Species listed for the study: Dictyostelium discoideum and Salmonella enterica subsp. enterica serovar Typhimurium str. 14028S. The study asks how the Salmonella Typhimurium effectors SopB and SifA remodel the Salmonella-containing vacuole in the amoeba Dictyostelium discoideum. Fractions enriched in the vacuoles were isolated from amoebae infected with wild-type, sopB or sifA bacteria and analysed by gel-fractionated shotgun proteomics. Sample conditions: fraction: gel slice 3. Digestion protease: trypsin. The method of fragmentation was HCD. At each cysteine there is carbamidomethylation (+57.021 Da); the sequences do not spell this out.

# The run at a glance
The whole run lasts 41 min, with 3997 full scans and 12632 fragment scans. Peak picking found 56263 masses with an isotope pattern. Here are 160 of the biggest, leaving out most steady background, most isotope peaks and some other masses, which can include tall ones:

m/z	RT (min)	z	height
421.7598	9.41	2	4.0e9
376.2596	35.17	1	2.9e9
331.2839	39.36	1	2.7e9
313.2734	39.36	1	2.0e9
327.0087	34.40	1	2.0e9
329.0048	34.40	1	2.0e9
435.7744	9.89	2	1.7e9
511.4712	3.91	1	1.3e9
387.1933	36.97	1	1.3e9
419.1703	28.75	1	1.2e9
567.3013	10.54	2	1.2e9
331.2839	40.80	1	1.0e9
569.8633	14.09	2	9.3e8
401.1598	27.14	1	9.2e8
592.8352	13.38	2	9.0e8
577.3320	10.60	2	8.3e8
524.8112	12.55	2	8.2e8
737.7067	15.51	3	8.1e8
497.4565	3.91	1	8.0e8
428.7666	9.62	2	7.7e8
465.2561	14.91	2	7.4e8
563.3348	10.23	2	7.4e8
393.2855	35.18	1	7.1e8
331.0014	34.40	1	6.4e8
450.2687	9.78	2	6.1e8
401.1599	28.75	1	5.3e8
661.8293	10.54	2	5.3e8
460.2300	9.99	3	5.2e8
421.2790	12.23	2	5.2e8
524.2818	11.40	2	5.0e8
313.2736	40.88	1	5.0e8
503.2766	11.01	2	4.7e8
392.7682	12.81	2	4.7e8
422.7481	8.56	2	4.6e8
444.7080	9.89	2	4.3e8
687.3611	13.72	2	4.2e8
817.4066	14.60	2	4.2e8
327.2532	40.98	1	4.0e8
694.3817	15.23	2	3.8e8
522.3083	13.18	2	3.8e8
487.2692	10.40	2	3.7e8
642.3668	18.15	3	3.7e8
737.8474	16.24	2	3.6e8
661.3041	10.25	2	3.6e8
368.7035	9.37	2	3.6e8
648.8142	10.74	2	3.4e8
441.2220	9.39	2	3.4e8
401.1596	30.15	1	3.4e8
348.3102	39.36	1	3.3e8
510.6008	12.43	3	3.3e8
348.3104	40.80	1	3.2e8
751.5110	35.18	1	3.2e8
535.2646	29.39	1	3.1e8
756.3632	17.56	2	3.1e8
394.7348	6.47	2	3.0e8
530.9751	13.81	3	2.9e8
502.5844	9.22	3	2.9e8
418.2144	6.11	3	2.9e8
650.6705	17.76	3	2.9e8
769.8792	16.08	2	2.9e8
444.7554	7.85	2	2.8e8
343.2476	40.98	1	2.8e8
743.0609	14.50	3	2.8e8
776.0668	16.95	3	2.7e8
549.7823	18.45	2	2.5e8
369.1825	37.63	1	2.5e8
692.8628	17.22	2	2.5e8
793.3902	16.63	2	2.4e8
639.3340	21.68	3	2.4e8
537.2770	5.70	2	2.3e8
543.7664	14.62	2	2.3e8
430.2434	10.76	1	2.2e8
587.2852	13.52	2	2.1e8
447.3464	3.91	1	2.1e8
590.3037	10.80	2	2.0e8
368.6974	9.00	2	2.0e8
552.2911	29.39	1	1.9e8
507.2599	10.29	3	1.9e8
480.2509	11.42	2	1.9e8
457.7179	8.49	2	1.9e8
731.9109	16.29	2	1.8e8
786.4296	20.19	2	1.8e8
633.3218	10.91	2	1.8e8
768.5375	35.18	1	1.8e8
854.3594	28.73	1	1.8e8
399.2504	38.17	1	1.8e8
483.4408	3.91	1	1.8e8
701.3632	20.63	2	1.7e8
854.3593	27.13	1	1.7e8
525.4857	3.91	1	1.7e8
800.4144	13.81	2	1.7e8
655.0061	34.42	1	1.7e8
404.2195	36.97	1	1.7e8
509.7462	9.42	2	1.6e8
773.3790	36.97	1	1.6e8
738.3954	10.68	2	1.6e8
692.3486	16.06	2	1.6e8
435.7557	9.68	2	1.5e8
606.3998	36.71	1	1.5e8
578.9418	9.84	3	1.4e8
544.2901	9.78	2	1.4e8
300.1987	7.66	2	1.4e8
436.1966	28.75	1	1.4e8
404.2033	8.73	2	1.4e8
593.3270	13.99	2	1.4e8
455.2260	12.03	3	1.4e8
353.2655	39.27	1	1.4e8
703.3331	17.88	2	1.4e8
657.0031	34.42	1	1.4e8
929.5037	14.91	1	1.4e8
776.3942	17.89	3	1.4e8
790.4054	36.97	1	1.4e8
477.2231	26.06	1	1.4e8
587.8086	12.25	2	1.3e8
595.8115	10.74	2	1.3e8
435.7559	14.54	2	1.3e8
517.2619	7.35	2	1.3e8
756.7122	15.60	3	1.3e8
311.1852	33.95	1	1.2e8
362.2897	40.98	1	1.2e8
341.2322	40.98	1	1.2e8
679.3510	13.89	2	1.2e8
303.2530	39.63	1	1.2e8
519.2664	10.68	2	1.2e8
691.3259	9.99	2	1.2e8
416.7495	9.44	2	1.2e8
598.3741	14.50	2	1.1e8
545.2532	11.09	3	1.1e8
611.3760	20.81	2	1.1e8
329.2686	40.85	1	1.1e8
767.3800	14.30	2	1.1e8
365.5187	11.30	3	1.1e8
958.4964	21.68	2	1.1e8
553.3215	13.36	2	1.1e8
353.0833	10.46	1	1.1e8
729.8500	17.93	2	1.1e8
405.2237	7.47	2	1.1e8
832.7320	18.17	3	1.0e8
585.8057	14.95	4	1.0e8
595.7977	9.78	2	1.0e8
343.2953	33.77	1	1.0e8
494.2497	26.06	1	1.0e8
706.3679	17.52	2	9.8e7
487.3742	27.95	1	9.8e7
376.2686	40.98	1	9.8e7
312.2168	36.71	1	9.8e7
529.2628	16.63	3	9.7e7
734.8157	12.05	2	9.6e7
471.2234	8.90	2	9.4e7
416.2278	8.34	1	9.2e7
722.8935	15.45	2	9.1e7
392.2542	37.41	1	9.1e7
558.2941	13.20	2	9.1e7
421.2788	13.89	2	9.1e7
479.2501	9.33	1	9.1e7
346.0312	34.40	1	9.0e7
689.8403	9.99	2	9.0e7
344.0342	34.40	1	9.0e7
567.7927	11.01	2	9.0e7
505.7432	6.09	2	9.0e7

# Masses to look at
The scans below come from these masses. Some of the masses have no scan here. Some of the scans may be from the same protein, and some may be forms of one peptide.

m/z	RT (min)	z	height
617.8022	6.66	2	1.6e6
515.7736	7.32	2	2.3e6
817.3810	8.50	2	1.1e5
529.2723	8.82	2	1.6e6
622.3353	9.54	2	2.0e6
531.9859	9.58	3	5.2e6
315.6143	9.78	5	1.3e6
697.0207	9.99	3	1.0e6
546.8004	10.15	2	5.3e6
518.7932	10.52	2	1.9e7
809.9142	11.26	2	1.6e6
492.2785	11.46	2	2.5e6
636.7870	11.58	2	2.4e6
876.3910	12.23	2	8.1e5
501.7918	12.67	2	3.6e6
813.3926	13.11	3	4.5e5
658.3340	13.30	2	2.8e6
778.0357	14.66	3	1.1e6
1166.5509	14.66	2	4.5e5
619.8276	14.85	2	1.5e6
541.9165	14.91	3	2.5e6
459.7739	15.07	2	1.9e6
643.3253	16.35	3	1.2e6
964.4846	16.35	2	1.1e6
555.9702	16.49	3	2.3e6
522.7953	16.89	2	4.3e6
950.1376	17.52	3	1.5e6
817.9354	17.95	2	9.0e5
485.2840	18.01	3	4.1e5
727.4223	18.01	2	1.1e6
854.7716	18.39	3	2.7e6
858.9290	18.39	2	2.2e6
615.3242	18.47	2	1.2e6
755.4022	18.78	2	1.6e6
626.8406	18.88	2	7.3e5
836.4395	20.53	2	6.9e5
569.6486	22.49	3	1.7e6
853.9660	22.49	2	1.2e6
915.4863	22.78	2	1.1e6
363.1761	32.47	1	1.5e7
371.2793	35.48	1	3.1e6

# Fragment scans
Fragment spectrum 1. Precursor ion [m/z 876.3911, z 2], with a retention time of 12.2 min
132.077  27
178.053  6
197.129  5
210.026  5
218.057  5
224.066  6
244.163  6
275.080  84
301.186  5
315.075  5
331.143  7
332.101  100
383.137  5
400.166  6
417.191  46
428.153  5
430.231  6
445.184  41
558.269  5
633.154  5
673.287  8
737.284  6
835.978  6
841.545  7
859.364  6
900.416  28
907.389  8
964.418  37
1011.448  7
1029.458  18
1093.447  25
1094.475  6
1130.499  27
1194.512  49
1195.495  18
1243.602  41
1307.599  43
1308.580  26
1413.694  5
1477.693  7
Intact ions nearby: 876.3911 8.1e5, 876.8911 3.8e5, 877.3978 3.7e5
Proposed sequence: NCGILTEGGLCM(+15.99)EGPK - very strong
Protein: Calcium-transporting ATPase PAT1 (patA, P54678)
Marked peaks: b3 at 332.101, b2 at 275.080, y11 at 1194.512, a4 at 417.191, y12 at 1307.599, b4 at 445.184, y9 at 964.418, y9-CH4SO at 900.416, y10 at 1093.447, y10-CH4SO at 1029.458, y8 at 907.389, internal CGI at 331.143, y14 at 1477.693, y6 at 737.284, y2 at 244.163, y4 at 430.231, b4-NH3 at 428.153, y3 at 301.186, internal CG at 218.057, b5 at 558.269, y14-CH4SO at 1413.694, b3-NH3 at 315.075

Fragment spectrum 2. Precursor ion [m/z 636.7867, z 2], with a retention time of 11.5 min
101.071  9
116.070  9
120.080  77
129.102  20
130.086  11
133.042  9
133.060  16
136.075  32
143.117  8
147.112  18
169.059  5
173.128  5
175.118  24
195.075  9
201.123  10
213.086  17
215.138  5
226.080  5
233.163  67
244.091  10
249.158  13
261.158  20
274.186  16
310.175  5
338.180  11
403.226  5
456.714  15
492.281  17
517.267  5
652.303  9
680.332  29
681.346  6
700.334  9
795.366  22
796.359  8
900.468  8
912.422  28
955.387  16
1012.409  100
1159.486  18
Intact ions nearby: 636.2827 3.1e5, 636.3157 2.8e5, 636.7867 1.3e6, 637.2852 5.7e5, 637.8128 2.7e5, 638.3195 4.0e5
Proposed sequence: LFGCDYNEVR - very strong
Protein: Calcium-transporting ATPase PAT1 (patA, P54678)
Marked peaks: y8 at 1012.409, Imm-F at 120.080, a2 at 233.163, Imm-Y at 136.075, y5 at 680.332, y1 at 175.118, y6 at 795.366, b2 at 261.158, y9 at 1159.486, y2 at 274.186, y7 at 955.387, internal NE at 244.091, Imm-C(cam) at 133.042, y4 at 517.267, internal NE-H2O at 226.080, y3 at 403.226

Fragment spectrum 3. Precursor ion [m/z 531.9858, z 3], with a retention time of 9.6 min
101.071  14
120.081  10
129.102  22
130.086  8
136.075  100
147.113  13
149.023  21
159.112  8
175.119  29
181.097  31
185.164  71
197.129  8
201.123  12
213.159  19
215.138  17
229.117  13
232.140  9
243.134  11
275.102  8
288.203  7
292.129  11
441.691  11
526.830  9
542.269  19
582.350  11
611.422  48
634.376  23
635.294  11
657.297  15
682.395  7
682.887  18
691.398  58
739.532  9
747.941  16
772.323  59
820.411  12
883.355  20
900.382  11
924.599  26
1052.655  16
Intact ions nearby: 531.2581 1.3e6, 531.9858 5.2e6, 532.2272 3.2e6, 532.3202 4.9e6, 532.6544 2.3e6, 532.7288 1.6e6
Proposed sequence: VLNSQQGQKPILLR - very strong
Protein: AP-1 complex subunit gamma (ap1g1, Q8I8U2)
Marked peaks: a2 at 185.164, y12²⁺ at 691.398, y5 at 611.422, y1 at 175.119, y8 at 924.599, y11²⁺ at 634.376, b2 at 213.159, y12-NH3²⁺ at 682.887, y13²⁺ at 747.941, y9 at 1052.655, Imm-Q at 101.071, y10-NH3²⁺ at 582.350, y9²⁺ at 526.830, y2 at 288.203, y12-H2O²⁺ at 682.395

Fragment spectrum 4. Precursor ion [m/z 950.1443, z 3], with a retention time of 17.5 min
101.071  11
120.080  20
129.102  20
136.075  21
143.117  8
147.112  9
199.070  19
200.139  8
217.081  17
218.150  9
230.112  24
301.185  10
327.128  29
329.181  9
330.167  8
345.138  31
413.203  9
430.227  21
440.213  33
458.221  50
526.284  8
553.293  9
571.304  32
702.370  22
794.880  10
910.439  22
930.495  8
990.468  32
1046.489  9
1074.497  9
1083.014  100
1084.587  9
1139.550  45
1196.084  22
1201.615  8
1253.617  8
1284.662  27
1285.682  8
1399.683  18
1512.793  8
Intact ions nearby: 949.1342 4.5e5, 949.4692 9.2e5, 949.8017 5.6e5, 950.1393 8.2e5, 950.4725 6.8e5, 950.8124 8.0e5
Proposed sequence: GASEIILGQCGSYLDEAGNIRPISEAK - strong
Protein: Calcium-transporting ATPase PAT1 (patA, P54678)
Marked peaks: y20²⁺ at 1083.014, b5 at 458.221, y21²⁺ at 1139.550, b5-H2O at 440.213, y18²⁺ at 990.468, b6 at 571.304, b4 at 345.138, b4-H2O at 327.128, y12 at 1284.662, y22²⁺ at 1196.084, Imm-Y at 136.075, a5 at 430.227, y1-H2O at 129.102, internal SE-H2O at 199.070, internal SE at 217.081, a2 at 101.071, y10 at 1084.587, y20-NH3²⁺ at 1074.497, y1 at 147.112, y2 at 218.150, y3-H2O at 329.181, b6-H2O at 553.293, y2-H2O at 200.139, y14 at 1512.793, y3-NH3 at 330.167

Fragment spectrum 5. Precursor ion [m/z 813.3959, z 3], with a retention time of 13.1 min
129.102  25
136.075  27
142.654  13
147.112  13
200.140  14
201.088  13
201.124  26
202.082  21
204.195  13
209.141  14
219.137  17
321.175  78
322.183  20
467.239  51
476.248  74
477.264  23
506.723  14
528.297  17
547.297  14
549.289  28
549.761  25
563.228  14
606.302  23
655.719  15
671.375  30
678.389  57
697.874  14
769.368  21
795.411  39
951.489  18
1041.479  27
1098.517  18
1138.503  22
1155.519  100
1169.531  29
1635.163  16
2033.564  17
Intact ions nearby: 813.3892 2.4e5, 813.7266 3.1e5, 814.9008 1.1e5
Proposed sequence: HVQSILTDGM(+15.99)AINSNAYEGVSSK selected as M+1 - strong
Protein: Calcium-transporting ATPase PAT1 (patA, P54678)
Marked peaks: y11 at 1155.519, y3 at 321.175, b9²⁺ at 476.248, b6 at 678.389, b9-H2O²⁺ at 467.239, Imm-Y at 136.075, y10 at 1041.479, internal SI at 201.124, y1-H2O at 129.102, b10²⁺ at 549.761, y5 at 477.264, y6 at 606.302, y11-NH3 at 1138.503, y7 at 769.368, internal NS at 202.082, b9 at 951.489, b10 at 1098.517, b5-H2O at 547.297, a2 at 209.141, y1 at 147.112

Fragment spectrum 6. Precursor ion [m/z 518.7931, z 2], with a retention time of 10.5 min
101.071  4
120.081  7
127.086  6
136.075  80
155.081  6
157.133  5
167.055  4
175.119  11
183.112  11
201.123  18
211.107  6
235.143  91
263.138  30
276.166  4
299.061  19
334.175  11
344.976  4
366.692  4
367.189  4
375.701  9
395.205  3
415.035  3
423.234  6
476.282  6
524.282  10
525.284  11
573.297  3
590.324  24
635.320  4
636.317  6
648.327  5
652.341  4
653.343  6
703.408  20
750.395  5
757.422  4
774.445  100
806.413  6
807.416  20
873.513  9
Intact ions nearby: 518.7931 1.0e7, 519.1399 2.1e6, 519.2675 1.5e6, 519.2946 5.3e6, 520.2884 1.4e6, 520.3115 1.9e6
Proposed sequence: YVALNTLSR - very strong
Protein: AP-1 complex subunit gamma (ap1g1, Q8I8U2)
Marked peaks: y7 at 774.445, a2 at 235.143, Imm-Y at 136.075, b2 at 263.138, y5 at 590.324, y6 at 703.408, internal LS at 201.123, b3 at 334.175, internal LS-H2O at 183.112, y1 at 175.119, y8 at 873.513, y4 at 476.282, b7-H2O at 757.422, y5-NH3 at 573.297

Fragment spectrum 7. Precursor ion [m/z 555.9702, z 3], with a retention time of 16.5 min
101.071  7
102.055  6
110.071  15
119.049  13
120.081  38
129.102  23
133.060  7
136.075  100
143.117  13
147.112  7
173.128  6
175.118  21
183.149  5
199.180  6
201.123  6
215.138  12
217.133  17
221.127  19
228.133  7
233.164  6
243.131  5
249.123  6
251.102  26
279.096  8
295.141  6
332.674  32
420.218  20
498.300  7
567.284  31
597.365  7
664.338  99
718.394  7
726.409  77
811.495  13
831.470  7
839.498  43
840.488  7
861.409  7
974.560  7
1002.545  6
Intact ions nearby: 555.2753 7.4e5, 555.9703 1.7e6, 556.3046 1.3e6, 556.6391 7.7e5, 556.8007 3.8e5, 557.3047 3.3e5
Proposed sequence: RLEVVELYPFSSAR - very strong
Protein: Calcium-transporting ATPase PAT1 (patA, P54678)
Marked peaks: Imm-Y at 136.075, y6 at 664.338, b6 at 726.409, b7 at 839.498, Imm-F at 120.081, y6²⁺ at 332.674, y5 at 567.284, y1 at 175.118, y4 at 420.218, a7 at 811.495, internal LE-CO at 215.138, b4 at 498.300, b5 at 597.365, a8 at 974.560, Imm-E at 102.055, b8 at 1002.545, internal LE at 243.131

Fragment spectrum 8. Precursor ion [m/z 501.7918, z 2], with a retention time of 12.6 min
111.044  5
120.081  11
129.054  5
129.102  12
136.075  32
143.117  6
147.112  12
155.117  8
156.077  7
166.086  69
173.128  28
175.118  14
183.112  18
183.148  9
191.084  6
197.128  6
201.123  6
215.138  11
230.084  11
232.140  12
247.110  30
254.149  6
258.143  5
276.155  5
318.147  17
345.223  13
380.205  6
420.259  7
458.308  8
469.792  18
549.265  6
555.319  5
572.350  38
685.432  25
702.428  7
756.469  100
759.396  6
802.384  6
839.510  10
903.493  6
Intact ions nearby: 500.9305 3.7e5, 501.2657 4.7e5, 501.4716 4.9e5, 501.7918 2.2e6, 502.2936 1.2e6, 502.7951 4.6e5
Proposed sequence: VM(+15.99)AINILGR - very strong
Protein: AP-1 complex subunit gamma (ap1g1, Q8I8U2)
Marked peaks: y7 at 756.469, y5 at 572.350, b2 at 247.110, y6 at 685.432, b2-CH4SO at 183.112, prec-CH4SO²⁺ at 469.792, b3 at 318.147, y1 at 175.118, y3 at 345.223, y2 at 232.140, y8-CH4SO at 839.510, y4 at 458.308, b3-CH4SO at 254.149, y5-NH3 at 555.319

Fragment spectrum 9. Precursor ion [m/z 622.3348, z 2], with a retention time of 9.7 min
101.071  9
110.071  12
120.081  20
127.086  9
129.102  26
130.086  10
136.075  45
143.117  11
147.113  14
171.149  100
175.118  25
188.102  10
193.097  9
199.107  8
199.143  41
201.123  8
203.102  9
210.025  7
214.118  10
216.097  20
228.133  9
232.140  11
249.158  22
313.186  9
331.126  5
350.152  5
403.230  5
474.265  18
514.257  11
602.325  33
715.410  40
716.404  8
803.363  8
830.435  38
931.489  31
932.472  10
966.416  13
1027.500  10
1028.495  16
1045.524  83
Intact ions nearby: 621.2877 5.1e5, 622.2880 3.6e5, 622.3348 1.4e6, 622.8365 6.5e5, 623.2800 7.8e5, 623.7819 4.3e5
Proposed sequence: VVNTDIQAVQ(+0.98)R - very strong
Protein: AP-1 complex subunit gamma (ap1g1, Q8I8U2)
Marked peaks: a2 at 171.149, y9 at 1045.524, b2 at 199.143, y6 at 715.410, y7 at 830.435, y5 at 602.325, y8 at 931.489, y1 at 175.118, internal NT at 216.097, y4 at 474.265, y9-NH3 at 1028.495, y9-H2O²⁺ at 514.257, internal VN at 214.118, internal NT-CO at 188.102, Imm-Q at 101.071, b3 at 313.186, y3 at 403.230, internal NTD at 331.126

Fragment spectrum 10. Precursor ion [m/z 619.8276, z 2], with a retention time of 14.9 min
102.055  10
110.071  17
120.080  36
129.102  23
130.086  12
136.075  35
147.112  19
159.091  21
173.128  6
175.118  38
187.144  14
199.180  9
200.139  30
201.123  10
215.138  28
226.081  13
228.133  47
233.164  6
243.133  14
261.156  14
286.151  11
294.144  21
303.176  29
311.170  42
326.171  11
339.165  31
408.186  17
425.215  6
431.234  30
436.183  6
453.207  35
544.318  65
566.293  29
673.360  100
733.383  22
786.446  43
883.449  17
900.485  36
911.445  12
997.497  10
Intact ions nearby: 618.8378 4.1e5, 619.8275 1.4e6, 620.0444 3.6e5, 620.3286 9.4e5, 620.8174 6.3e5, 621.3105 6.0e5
Proposed sequence: (-17.03)-QNINLELQQR - very strong
Protein: AP-1 complex subunit gamma (ap1g1, Q8I8U2)
Marked peaks: y5 at 673.360, y4 at 544.318, internal NI at 228.133, y6 at 786.446, a3 at 311.170, y1 at 175.118, y7 at 900.485, b4 at 453.207, b3 at 339.165, y3 at 431.234, internal NI-CO at 200.139, b5 at 566.293, y2 at 303.176, internal LE-CO at 215.138, internal LE at 243.133, b2 at 226.081, y2-NH3 at 286.151, Imm-E at 102.055, b4-NH3 at 436.183, a4 at 425.215

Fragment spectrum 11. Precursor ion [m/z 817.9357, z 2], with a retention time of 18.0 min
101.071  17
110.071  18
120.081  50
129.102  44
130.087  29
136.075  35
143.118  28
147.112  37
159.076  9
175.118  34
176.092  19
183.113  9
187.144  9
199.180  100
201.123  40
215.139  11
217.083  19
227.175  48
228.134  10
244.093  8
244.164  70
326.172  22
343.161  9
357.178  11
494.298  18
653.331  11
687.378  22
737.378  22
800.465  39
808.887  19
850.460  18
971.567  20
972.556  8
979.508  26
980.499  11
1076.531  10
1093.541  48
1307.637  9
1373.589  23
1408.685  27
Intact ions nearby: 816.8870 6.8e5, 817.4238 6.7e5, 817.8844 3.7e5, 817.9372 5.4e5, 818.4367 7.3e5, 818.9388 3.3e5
Proposed sequence: IITDVNEINESLFK - very strong
Protein: Probable UDP-glucose:glycoprotein glucosyltransferase A (ggtA, Q8T191)
Marked peaks: a2 at 199.180, Imm-F at 120.081, y9 at 1093.541, b2 at 227.175, y1-H2O at 129.102, internal SL at 201.123, y1 at 147.112, y1-NH3 at 130.087, y12 at 1408.685, y8 at 979.508, y6 at 737.378, internal TD at 217.083, y4 at 494.298, y7 at 850.460, internal IT at 215.139, y9-NH3 at 1076.531, internal IN at 228.134, internal IT-CO at 187.144, y11 at 1307.637, internal SL-H2O at 183.113, internal VNE at 343.161, internal NE at 244.093

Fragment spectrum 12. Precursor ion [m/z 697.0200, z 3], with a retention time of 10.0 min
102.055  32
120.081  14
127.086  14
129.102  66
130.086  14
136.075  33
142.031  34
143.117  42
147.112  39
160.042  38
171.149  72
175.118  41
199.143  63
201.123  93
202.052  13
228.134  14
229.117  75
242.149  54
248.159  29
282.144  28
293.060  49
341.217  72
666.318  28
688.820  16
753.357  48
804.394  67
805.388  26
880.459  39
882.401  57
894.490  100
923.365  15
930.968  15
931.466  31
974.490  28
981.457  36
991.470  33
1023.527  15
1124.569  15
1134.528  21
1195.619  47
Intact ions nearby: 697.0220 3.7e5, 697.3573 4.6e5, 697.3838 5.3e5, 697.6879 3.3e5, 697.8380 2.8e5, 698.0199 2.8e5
Proposed sequence: VEPIKEEPSVVESTTTDTK - strong
Protein: Eukaryotic translation initiation factor 4 gamma (eif4g, Q553R3)
Marked peaks: a2 at 201.123, b2 at 229.117, b15-H2O²⁺ at 804.394, y1-H2O at 129.102, y8 at 882.401, y7 at 753.357, y1 at 147.112, y9 at 981.457, Imm-E at 102.055, y17²⁺ iso1 at 931.466, y2 at 248.159, y6 at 666.318, y13-NH3²⁺ at 688.820, y17²⁺ at 930.968, y1-NH3 at 130.086

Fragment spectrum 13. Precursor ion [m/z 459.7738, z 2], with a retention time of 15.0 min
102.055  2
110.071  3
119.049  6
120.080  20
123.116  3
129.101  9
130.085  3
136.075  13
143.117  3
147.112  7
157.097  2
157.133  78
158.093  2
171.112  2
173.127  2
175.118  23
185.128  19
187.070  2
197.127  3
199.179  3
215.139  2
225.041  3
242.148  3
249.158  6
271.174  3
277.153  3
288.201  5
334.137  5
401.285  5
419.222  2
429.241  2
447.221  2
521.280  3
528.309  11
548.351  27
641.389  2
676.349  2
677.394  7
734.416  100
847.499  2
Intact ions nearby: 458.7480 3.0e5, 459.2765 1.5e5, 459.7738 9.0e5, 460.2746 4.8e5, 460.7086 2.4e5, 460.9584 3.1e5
Proposed sequence: ALGEFLIR - very strong
Protein: pre-rRNA 2'-O-ribose RNA methyltransferase (fsjC, Q54NX0)
Marked peaks: y6 at 734.416, a2 at 157.133, y4 at 548.351, y1 at 175.118, Imm-F at 120.080, b2 at 185.128, y5 at 677.394, y2 at 288.201, internal GEF at 334.137, y3 at 401.285, b3 at 242.148, y2-NH3 at 271.174, internal LG-CO at 143.117, internal LGEF at 447.221, internal LG at 171.112, y7 at 847.499, Imm-E at 102.055, internal GE at 187.070, y1-NH3 at 158.093

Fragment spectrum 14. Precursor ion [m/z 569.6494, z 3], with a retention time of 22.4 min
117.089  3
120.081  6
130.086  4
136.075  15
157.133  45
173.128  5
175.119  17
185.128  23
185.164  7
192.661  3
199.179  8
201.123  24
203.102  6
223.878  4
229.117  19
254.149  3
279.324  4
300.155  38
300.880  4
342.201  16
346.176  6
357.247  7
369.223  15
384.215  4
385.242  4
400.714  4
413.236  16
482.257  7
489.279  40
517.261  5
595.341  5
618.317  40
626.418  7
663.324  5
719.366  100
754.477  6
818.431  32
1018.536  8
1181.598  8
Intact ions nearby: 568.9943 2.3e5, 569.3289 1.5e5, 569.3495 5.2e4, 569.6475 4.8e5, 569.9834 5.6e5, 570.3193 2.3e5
Proposed sequence: ALDLIYSLVTESNIR - very strong
Protein: AP-1 complex subunit gamma (ap1g1, Q8I8U2)
Marked peaks: y6 at 719.366, a2 at 157.133, y5 at 618.317, y4 at 489.279, b3 at 300.155, y7 at 818.431, internal SL at 201.123, b2 at 185.128, internal LD at 229.117, y1 at 175.119, internal LDL at 342.201, b4 at 413.236, Imm-Y at 136.075, y10 at 1181.598, y9 at 1018.536, internal SL-CO at 173.128, a4 at 385.242, y7-H2O²⁺ at 400.714

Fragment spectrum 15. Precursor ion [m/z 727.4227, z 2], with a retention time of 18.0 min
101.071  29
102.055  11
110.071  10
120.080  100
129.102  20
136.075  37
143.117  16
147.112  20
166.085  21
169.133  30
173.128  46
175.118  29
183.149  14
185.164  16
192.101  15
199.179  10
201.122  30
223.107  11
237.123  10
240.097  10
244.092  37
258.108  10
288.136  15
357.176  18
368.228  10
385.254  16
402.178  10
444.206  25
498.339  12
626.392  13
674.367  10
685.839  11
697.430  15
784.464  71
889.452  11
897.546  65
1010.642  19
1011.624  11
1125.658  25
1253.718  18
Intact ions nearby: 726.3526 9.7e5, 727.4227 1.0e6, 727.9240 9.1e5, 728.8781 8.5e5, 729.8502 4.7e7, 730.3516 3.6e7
Proposed sequence: TVQDIISAQLPIR - very strong
Protein: Probable UDP-glucose:glycoprotein glucosyltransferase A (ggtA, Q8T191)
Marked peaks: y7 at 784.464, y8 at 897.546, a2 at 173.128, internal QD at 244.092, b2 at 201.122, Imm-Q at 101.071, y1 at 175.118, y10 at 1125.658, b4 at 444.206, y9 at 1010.642, y11 at 1253.718, internal QDI at 357.176, y3 at 385.254, y6 at 697.430, y5 at 626.392, y4 at 498.339, y3-NH3 at 368.228

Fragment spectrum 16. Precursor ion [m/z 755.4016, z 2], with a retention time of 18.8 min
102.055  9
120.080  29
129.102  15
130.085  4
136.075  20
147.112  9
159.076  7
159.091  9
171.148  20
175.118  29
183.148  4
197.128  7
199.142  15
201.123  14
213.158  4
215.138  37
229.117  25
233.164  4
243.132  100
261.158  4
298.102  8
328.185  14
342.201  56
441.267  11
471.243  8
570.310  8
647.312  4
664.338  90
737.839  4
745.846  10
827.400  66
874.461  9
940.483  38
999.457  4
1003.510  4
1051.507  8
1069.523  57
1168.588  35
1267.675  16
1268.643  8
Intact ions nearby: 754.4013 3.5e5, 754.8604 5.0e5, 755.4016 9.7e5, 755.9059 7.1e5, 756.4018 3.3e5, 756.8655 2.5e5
Compared with scan 7, this peptide measures about 156.10 Da lighter. The peaks in common include that scan's y1 and y6. Shifted by that mass: scan 7's b4 to 342.201 (b3 here), b5 to 441.267 (b4 here), b6 to 570.310 (b5 here).
Proposed sequence: LEVVELYPFSSAR - very strong
Protein: Calcium-transporting ATPase PAT1 (patA, P54678)
Marked peaks: b2 at 243.132, y6 at 664.338, y7 at 827.400, y9 at 1069.523, b3 at 342.201, y8 at 940.483, a2 at 215.138, y10 at 1168.588, Imm-F at 120.080, y1 at 175.118, internal EV at 229.117, internal VV-CO at 171.148, Imm-Y at 136.075, internal VV at 199.142, internal EV-CO at 201.123, internal EVV at 328.185, b4 at 441.267, Imm-E at 102.055, b5 at 570.310, y9-H2O at 1051.507, internal SA at 159.076, y6-NH3 at 647.312

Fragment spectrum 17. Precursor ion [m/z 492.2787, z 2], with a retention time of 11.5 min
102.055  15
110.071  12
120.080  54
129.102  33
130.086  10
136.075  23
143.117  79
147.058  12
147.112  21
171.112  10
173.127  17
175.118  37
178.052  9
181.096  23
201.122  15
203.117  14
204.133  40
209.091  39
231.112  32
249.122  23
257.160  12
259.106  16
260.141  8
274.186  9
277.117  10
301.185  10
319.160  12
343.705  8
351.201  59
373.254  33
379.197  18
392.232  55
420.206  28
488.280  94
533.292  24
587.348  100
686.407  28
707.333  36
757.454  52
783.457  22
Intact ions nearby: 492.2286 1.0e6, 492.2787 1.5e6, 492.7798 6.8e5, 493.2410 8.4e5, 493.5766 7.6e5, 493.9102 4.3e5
Proposed sequence: EPGLVDVVR - very strong
Protein: Calcium-transporting ATPase PAT1 (patA, P54678)
Marked peaks: y5 at 587.348, y4 at 488.280, y7 at 757.454, b2-H2O at 209.091, y1 at 175.118, y3 at 373.254, b4-H2O at 379.197, a1 at 102.055, y2-NH3 at 257.160, y2 at 274.186

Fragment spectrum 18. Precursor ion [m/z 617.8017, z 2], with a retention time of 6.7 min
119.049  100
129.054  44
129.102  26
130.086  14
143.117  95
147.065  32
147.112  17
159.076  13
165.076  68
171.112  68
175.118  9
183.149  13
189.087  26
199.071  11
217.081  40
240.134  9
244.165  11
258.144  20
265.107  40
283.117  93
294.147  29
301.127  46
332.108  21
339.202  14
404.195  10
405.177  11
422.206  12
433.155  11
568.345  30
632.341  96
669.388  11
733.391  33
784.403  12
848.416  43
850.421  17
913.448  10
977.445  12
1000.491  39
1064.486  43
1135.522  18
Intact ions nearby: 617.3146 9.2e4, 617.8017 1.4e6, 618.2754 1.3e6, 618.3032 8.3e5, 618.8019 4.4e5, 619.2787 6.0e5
Proposed sequence: VASEDTPLQM(+15.99)K - very strong
Protein: Calcium-transporting ATPase PAT1 (patA, P54678)
Marked peaks: y5 at 632.341, a2 at 143.117, b2 at 171.112, y7 at 848.416, y9 at 1064.486, internal SE at 217.081, y9-CH4SO at 1000.491, y6 at 733.391, y5-CH4SO at 568.345, y2 at 294.147, y1-H2O at 129.102, internal SE-CO at 189.087, internal SED at 332.108, b3 at 258.144, y10 at 1135.522, y1 at 147.112, y1-NH3 at 130.086, internal PLQ at 339.202, internal AS at 159.076, y3 at 422.206, y3-NH3 at 405.177, internal SEDT at 433.155, y6-CH4SO at 669.388, internal SE-H2O at 199.071, y3-H2O at 404.195, b3-H2O at 240.134

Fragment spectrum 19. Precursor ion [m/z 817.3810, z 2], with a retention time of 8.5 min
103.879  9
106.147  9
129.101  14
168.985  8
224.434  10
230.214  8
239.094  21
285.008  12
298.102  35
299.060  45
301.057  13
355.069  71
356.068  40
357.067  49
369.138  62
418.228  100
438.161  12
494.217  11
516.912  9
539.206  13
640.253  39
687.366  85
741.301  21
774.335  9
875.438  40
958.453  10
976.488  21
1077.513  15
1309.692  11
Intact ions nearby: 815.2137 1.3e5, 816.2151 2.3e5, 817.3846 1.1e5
Proposed sequence: (-17.03)-QDAASTTTSTPATPSSK - strong
Protein: Eukaryotic translation initiation factor 4 gamma (eif4g, Q553R3)
Marked peaks: y4 at 418.228, y7 at 687.366, b4 at 369.138, y9 at 875.438, b7-H2O at 640.253, b3 at 298.102, y10 at 976.488, b8-H2O at 741.301, y1-H2O at 129.101, b6-H2O at 539.206, b5-H2O at 438.161

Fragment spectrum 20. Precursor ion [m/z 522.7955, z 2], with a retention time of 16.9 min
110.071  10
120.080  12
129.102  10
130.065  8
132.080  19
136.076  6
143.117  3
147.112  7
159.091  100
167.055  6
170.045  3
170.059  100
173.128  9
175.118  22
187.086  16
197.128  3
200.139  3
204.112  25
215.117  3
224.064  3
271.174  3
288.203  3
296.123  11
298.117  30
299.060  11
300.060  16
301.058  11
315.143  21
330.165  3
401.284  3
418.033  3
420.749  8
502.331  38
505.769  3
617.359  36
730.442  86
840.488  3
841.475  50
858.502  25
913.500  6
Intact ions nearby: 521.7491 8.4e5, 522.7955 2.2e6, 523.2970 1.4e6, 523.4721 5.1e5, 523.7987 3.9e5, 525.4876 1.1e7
Proposed sequence: WQIDTILR - very strong
Protein: AP-1 complex subunit gamma (ap1g1, Q8I8U2)
Marked peaks: Imm-W at 159.091, y6 at 730.442, y7-NH3 at 841.475, y4 at 502.331, y5 at 617.359, b2-NH3 at 298.117, y7 at 858.502, y1 at 175.118, b2 at 315.143, y7-H2O²⁺ at 420.749, y2 at 288.203, internal IDT at 330.165, y7-H2O at 840.488, y3 at 401.284, y2-NH3 at 271.174

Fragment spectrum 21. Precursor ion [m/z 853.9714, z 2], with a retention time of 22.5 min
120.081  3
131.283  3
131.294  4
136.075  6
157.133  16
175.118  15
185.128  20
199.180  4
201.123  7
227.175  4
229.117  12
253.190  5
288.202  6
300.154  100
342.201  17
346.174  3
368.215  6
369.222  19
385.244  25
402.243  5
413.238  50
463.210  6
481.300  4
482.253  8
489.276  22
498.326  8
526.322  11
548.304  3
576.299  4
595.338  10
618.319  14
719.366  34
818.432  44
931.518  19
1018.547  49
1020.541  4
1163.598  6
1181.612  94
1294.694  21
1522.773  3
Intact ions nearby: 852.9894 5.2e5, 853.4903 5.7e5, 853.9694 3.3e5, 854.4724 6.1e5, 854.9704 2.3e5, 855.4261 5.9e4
The same neutral mass as scan 14, in a different charge state and at about the same time. The peaks in common include that scan's b4, y1, y4, y5, y6, y7, y9 and y10.
Proposed sequence: ALDLIYSLVTESNIR - very strong
Protein: AP-1 complex subunit gamma (ap1g1, Q8I8U2)
Marked peaks: b3 at 300.154, y10 at 1181.612, b4 at 413.238, y9 at 1018.547, y7 at 818.432, y6 at 719.366, a4 at 385.244, y4 at 489.276, y11 at 1294.694, b2 at 185.128, y8 at 931.518, internal LDL at 342.201, a2 at 157.133, y1 at 175.118, y5 at 618.319, internal LD at 229.117, b5 at 526.322, a5 at 498.326, internal SL at 201.123, Imm-Y at 136.075, y10-H2O at 1163.598, y2 at 288.202, y3 at 402.243, internal LI-CO at 199.180, internal LI at 227.175

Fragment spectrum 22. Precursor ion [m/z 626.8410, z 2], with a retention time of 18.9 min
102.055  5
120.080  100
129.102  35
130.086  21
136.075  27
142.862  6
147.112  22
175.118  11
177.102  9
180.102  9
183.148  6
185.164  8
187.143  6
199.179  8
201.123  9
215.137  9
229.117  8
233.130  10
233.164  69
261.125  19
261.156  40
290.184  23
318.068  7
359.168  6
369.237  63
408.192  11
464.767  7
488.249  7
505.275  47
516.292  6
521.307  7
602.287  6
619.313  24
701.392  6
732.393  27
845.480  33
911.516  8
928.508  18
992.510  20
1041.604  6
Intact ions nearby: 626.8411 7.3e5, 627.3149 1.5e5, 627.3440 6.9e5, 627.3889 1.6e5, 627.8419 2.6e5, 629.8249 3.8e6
Proposed sequence: FLM(+15.99)IINPFNK - very strong
Protein: Probable UDP-glucose:glycoprotein glucosyltransferase A (ggtA, Q8T191)
Marked peaks: Imm-F at 120.080, a2 at 233.164, y4 at 505.275, b2 at 261.156, y1-H2O at 129.102, y7 at 845.480, y6 at 732.393, y5 at 619.313, y1 at 147.112, y1-NH3 at 130.086, b8 at 992.510, internal LM(+15.99) at 261.125, b3 at 408.192, internal LM(+15.99)-CO at 233.130, y4-NH3 at 488.249, y5-NH3 at 602.287, internal NPF at 359.168, y9-CH4SO at 1041.604

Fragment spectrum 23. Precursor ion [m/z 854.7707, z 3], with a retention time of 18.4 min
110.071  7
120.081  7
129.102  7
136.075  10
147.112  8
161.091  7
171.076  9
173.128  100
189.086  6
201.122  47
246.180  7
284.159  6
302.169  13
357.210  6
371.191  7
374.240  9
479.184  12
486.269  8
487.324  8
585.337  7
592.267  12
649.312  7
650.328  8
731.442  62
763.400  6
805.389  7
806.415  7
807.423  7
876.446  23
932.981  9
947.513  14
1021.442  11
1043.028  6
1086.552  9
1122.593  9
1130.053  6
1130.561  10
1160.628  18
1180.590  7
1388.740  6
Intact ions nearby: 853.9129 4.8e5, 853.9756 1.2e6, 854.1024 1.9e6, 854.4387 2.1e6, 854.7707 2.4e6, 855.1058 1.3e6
Proposed sequence: SLTSSGYLPEHDIGGVTDPFLQVK selected as M+2 - very strong
Protein: AP-1 complex subunit gamma (ap1g1, Q8I8U2)
Marked peaks: a2 at 173.128, y6 at 731.442, b2 at 201.122, y16²⁺ at 876.446, y11 at 1160.628, y8 at 947.513, b3 at 302.169, internal PEHD at 479.184, internal PEHDI at 592.267, Imm-Y at 136.075, y21²⁺ iso1 at 1130.561, y3 at 374.240, y17²⁺ at 932.981, internal TS-H2O at 171.076, y20²⁺ at 1086.552, y4 at 487.324, y1 at 147.112, internal PFLQ at 486.269, internal TS-CO at 161.091, y1-H2O at 129.102, y22²⁺ at 1180.590, b4-H2O at 371.191, Imm-F at 120.081, y2 at 246.180, Imm-H at 110.071, internal PFLQV at 585.337, y13 at 1388.740, y14²⁺ at 763.400, b3-H2O at 284.159, y19²⁺ at 1043.028, internal TS at 189.086, y3-NH3 at 357.210, y21²⁺ at 1130.053

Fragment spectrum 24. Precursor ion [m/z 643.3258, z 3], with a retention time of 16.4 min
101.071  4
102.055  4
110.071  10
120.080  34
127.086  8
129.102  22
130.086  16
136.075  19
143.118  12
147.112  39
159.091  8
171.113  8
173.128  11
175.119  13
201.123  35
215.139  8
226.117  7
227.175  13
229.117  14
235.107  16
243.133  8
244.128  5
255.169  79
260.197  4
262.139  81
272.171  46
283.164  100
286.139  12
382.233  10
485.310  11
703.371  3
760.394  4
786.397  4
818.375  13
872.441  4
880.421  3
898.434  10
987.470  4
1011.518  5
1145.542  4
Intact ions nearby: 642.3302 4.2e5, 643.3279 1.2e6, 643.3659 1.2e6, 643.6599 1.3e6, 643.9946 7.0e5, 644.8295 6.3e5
Proposed sequence: DLGEVVAVTGDGTNDGPALK - strong
Protein: Calcium-transporting ATPase PAT1 (patA, P54678)
Marked peaks: y1 at 147.112, a2 at 201.123, y1-H2O at 129.102, y1-NH3 at 130.086, b2 at 229.117, b3 at 286.139, y5 at 485.310, y9 at 872.441, y10 at 987.470, y2 at 260.197, Imm-E at 102.055, y12 at 1145.542

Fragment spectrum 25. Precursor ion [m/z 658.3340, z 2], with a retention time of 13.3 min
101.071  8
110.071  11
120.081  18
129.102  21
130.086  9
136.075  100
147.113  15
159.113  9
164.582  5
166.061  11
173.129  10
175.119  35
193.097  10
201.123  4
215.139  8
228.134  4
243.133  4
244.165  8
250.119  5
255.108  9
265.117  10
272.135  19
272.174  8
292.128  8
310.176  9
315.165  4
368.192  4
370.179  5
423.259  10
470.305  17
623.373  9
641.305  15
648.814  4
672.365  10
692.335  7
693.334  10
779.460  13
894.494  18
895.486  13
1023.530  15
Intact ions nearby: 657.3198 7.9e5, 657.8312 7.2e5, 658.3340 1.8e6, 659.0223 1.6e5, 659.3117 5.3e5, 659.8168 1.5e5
Proposed sequence: AGYEDGVTVLYK selected as M+1 - very strong
Protein: pre-rRNA 2'-O-ribose RNA methyltransferase (fsjC, Q54NX0)
Marked peaks: Imm-Y at 136.075, y1-H2O at 129.102, y8 at 894.494, y1 at 147.113, y9 at 1023.530, y7 at 779.460, internal VT-CO at 173.129, y3 at 423.259, y2 at 310.176, y5 at 623.373, y1-NH3 at 130.086, a2 at 101.071, b3 at 292.128, internal VT at 201.123

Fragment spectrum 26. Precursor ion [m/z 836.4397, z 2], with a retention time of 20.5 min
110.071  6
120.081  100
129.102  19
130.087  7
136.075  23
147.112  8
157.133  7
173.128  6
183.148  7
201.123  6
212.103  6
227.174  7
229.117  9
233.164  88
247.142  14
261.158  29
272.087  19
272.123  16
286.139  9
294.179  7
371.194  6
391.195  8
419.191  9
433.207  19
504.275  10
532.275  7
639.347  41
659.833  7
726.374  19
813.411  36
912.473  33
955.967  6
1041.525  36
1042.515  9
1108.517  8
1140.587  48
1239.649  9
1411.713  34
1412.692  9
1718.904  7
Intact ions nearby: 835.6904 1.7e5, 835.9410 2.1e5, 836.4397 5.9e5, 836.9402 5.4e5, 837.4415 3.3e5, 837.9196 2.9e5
Proposed sequence: FIGDVVEVSSPFTFK - strong
Protein: Putative uncharacterized protein DDB_G0279765 (DDB_G0279765, Q54WB8)
Marked peaks: Imm-F at 120.081, a2 at 233.164, y10 at 1140.587, y5 at 639.347, y9 at 1041.525, y7 at 813.411, y13 at 1411.713, y8 at 912.473, b2 at 261.158, y1-H2O at 129.102, b4 at 433.207, y6 at 726.374, internal GDV at 272.123, internal VE at 229.117, internal SSPF at 419.191, internal IGD at 286.139, y11 at 1239.649, y1 at 147.112, b5 at 532.275, y1-NH3 at 130.087, y2 at 294.179, internal GDVV at 371.194, internal VE-CO at 201.123

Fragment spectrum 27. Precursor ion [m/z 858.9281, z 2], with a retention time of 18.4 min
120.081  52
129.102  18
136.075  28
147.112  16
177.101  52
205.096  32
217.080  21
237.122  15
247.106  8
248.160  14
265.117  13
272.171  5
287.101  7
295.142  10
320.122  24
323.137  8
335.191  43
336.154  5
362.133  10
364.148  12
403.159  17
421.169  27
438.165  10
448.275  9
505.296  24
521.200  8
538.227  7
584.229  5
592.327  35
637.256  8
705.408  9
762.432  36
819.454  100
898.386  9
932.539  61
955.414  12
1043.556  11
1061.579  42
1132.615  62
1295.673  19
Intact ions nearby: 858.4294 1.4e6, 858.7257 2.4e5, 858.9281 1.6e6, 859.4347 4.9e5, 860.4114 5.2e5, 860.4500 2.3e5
Proposed sequence: GFDTYAELGGLSGLSTK selected as M+1 - very strong
Protein: Calcium-transporting ATPase PAT1 (patA, P54678)
Marked peaks: y9 at 819.454, y12 at 1132.615, y10 at 932.539, Imm-F at 120.081, a2 at 177.101, y3 at 335.191, y11 at 1061.579, y8 at 762.432, y6 at 592.327, b2 at 205.096, Imm-Y at 136.075, b4 at 421.169, y5 at 505.296, b3 at 320.122, internal DT at 217.080, y13 at 1295.673, y1-H2O at 129.102, b4-H2O at 403.159, y1 at 147.112, internal TY-CO at 237.122, y2 at 248.160, internal TY at 265.117, internal FDT at 364.148, y4 at 448.275, y7 at 705.408, b6-H2O at 637.256, internal TY-H2O at 247.106, b5 at 584.229, internal TYA at 336.154

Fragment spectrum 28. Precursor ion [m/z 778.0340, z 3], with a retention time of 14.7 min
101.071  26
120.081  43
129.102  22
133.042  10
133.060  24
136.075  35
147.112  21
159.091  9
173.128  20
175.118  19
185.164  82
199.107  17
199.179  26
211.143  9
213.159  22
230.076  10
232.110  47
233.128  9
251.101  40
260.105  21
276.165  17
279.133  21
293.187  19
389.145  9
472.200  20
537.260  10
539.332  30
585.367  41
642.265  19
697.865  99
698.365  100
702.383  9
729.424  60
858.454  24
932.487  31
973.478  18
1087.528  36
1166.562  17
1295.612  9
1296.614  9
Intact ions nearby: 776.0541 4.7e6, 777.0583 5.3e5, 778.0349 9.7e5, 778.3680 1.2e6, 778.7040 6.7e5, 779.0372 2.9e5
Proposed sequence: DYPTSGESTPPINDEGSPLVTR - strong
Protein: Calcium-transporting ATPase PAT1 (patA, P54678)
Marked peaks: y13²⁺ iso1 at 698.365, y13²⁺ at 697.865, y7 at 729.424, y5 at 585.367, a2 at 251.101, y10 at 1087.528, Imm-Y at 136.075, y8 at 858.454, internal INDE at 472.200, y1 at 175.118, y5²⁺ at 293.187, y9 at 973.478, y2 at 276.165, internal PPIND at 537.260

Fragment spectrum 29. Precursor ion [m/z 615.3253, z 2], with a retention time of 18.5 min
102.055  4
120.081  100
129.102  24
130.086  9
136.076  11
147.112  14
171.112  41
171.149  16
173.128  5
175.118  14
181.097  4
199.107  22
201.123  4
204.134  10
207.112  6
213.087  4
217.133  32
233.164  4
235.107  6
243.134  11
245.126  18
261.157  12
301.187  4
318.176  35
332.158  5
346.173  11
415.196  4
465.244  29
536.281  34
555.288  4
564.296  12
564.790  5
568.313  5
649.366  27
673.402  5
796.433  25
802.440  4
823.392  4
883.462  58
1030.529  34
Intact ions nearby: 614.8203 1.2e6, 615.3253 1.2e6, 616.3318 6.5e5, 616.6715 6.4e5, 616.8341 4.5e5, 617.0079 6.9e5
Proposed sequence: TPFSFIAFGGGK selected as M+1 - very strong
Protein: Probable lanosterol 14-alpha demethylase (cyp51, Q1ZXH9)
Marked peaks: Imm-F at 120.081, y9 at 883.462, a2 at 171.112, y4 at 318.176, y6 at 536.281, y10 at 1030.529, internal PF-CO at 217.133, y5 at 465.244, y7 at 649.366, y8 at 796.433, y1-H2O at 129.102, b2 at 199.107, internal PF at 245.126, y1 at 147.112, y3 at 261.157, y11²⁺ at 564.296, b3 at 346.173, y2 at 204.134, y1-NH3 at 130.086, internal FS-CO at 207.112, internal FS at 235.107, internal PFS at 332.158, b2-H2O at 181.097, b4-H2O at 415.196, y11-H2O²⁺ at 555.288

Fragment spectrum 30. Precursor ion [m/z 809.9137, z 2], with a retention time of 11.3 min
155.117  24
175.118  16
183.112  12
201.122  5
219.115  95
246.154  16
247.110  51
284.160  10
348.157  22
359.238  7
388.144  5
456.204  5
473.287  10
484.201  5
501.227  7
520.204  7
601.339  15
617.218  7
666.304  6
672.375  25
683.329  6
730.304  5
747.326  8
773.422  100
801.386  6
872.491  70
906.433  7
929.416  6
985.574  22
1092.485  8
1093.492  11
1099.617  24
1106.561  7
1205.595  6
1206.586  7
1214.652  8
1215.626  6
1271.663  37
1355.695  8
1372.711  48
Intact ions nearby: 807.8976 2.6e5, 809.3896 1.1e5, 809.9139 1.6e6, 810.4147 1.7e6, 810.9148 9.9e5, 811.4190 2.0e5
Proposed sequence: M(+15.99)VTGDNLVTAQNIAR - very strong
Protein: Calcium-transporting ATPase PAT1 (patA, P54678)
Marked peaks: y7 at 773.422, a2 at 219.115, y8 at 872.491, b2 at 247.110, y13 at 1372.711, y12 at 1271.663, y6 at 672.375, y10 at 1099.617, y9 at 985.574, b3 at 348.157, y1 at 175.118, y2 at 246.154, y5 at 601.339, b2-CH4SO at 183.112, b3-CH4SO at 284.160, y11 at 1214.652, b7 at 747.326, y13-NH3 at 1355.695, y3 at 359.238, b6-NH3 at 617.218, b5 at 520.204, b7-CH4SO at 683.329, b5-CH4SO at 456.204, b7-NH3 at 730.304, internal TGDN at 388.144, internal VT at 201.122

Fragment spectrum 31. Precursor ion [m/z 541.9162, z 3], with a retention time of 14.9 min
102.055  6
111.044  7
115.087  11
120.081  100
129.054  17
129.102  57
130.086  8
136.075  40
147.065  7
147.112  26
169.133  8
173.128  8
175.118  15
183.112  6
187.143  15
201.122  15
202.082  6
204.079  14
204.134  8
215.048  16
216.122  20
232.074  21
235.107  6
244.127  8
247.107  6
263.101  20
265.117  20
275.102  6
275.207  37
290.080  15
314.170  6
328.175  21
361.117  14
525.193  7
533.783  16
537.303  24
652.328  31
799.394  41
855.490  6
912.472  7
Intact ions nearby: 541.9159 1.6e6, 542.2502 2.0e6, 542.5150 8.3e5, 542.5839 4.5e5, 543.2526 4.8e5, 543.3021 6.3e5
Proposed sequence: ACEYSTLFDFDKK - very strong
Protein: AP-1 complex subunit gamma (ap1g1, Q8I8U2)
Marked peaks: Imm-F at 120.081, y1-H2O at 129.102, y6 at 799.394, Imm-Y at 136.075, y2 at 275.207, y5 at 652.328, y1 at 147.112, y4 at 537.303, b2 at 232.074, internal FD at 263.101, internal CE at 290.080, b3 at 361.117, a2 at 204.079, y1-NH3 at 130.086, internal DK at 244.127, internal FDFD at 525.193, y7 at 912.472, Imm-E at 102.055, internal FD-CO at 235.107

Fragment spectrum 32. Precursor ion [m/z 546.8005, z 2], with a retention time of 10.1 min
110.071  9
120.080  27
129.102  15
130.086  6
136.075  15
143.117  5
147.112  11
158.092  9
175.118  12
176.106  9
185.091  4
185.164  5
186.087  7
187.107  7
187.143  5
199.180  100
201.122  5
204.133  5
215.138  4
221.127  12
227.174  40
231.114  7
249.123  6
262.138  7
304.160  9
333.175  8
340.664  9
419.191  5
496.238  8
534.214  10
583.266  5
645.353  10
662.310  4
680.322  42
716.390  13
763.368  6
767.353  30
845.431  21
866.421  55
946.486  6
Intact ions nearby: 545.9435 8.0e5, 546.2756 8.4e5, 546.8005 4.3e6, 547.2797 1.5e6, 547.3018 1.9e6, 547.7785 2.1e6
Proposed sequence: LIVSPSYADK - very strong
Protein: AP-1 complex subunit gamma (ap1g1, Q8I8U2)
Marked peaks: a2 at 199.180, y8 at 866.421, y6 at 680.322, b2 at 227.174, y7 at 767.353, y1-H2O at 129.102, Imm-Y at 136.075, y1 at 147.112, internal PSYAD at 534.214, y6²⁺ at 340.664, y3 at 333.175, y4 at 496.238, y2 at 262.138, internal VS at 187.107, b9 at 946.486, y1-NH3 at 130.086, y5 at 583.266, internal PSYA at 419.191, y6-H2O at 662.310, internal SP at 185.091

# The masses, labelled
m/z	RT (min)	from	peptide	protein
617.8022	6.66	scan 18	VASEDTPLQM(+15.99)K	patA
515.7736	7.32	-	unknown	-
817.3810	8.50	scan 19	(-17.03)-QDAASTTTSTPATPSSK	eif4g
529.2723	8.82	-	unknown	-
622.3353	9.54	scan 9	VVNTDIQAVQ(+0.98)R	ap1g1
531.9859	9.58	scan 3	VLNSQQGQKPILLR	ap1g1
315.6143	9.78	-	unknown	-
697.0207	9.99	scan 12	VEPIKEEPSVVESTTTDTK	eif4g
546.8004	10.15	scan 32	LIVSPSYADK	ap1g1
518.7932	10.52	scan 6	YVALNTLSR	ap1g1
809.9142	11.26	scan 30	M(+15.99)VTGDNLVTAQNIAR	patA
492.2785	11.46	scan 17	EPGLVDVVR	patA
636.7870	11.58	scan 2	LFGCDYNEVR	patA
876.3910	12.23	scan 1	NCGILTEGGLCM(+15.99)EGPK	patA
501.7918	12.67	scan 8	VM(+15.99)AINILGR	ap1g1
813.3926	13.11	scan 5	HVQSILTDGM(+15.99)AINSNAYEGVSSK selected as M+1	patA
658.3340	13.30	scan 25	AGYEDGVTVLYK selected as M+1	fsjC
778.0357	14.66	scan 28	DYPTSGESTPPINDEGSPLVTR	patA
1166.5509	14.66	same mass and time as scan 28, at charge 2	DYPTSGESTPPINDEGSPLVTR	patA
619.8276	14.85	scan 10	(-17.03)-QNINLELQQR	ap1g1
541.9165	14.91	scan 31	ACEYSTLFDFDKK	ap1g1
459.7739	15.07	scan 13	ALGEFLIR	fsjC
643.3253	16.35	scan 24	DLGEVVAVTGDGTNDGPALK	patA
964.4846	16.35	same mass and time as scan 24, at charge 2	DLGEVVAVTGDGTNDGPALK	patA
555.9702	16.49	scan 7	RLEVVELYPFSSAR	patA
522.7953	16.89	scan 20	WQIDTILR	ap1g1
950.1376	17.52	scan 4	GASEIILGQCGSYLDEAGNIRPISEAK	patA
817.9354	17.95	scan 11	IITDVNEINESLFK	ggtA
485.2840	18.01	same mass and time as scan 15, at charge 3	TVQDIISAQLPIR	ggtA
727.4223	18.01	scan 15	TVQDIISAQLPIR	ggtA
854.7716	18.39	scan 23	SLTSSGYLPEHDIGGVTDPFLQVK selected as M+2	ap1g1
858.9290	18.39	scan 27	GFDTYAELGGLSGLSTK selected as M+1	patA
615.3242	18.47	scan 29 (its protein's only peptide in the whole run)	TPFSFIAFGGGK selected as M+1	cyp51 (rests on one peptide)
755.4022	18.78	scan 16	LEVVELYPFSSAR	patA
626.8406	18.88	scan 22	FLM(+15.99)IINPFNK	ggtA
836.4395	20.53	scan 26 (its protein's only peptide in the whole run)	FIGDVVEVSSPFTFK	DDB_G0279765 (rests on one peptide)
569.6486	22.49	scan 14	ALDLIYSLVTESNIR	ap1g1
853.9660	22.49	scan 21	ALDLIYSLVTESNIR	ap1g1
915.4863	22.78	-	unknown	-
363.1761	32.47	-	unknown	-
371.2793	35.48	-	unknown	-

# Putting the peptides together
- Scans 1, 2, 4, 5, 7, 16, 17, 18, 24, 27, 28 and 30: 12 peptides of Calcium-transporting ATPase PAT1 (patA, P54678). These scans cover residues 35-51, 270-280, 419-441, 461-470, 472-485, 504-530, 602-632, 668-687, 1010-1031 and 1091-1099 of its 1115 residues.
- Scans 3, 6, 8, 9, 10, 14, 20, 21, 23, 31 and 32: 10 peptides of AP-1 complex subunit gamma (ap1g1, Q8I8U2). These scans cover residues 71-80, 223-246, 305-313, 324-343, 363-377, 415-422, 557-579 and 858-871 of its 895 residues.
- Scans 11, 15 and 22: 3 peptides of Probable UDP-glucose:glycoprotein glucosyltransferase A (ggtA, Q8T191). These scans cover residues 166-179, 454-466 and 1078-1087 of its 1681 residues.
- Scans 12 and 19: 2 peptides of Eukaryotic translation initiation factor 4 gamma (eif4g, Q553R3). These scans cover residues 325-341 and 464-482 of its 1377 residues.
- Scans 13 and 25: 2 peptides of pre-rRNA 2'-O-ribose RNA methyltransferase (fsjC, Q54NX0). These scans cover residues 239-250 and 649-656 of its 833 residues.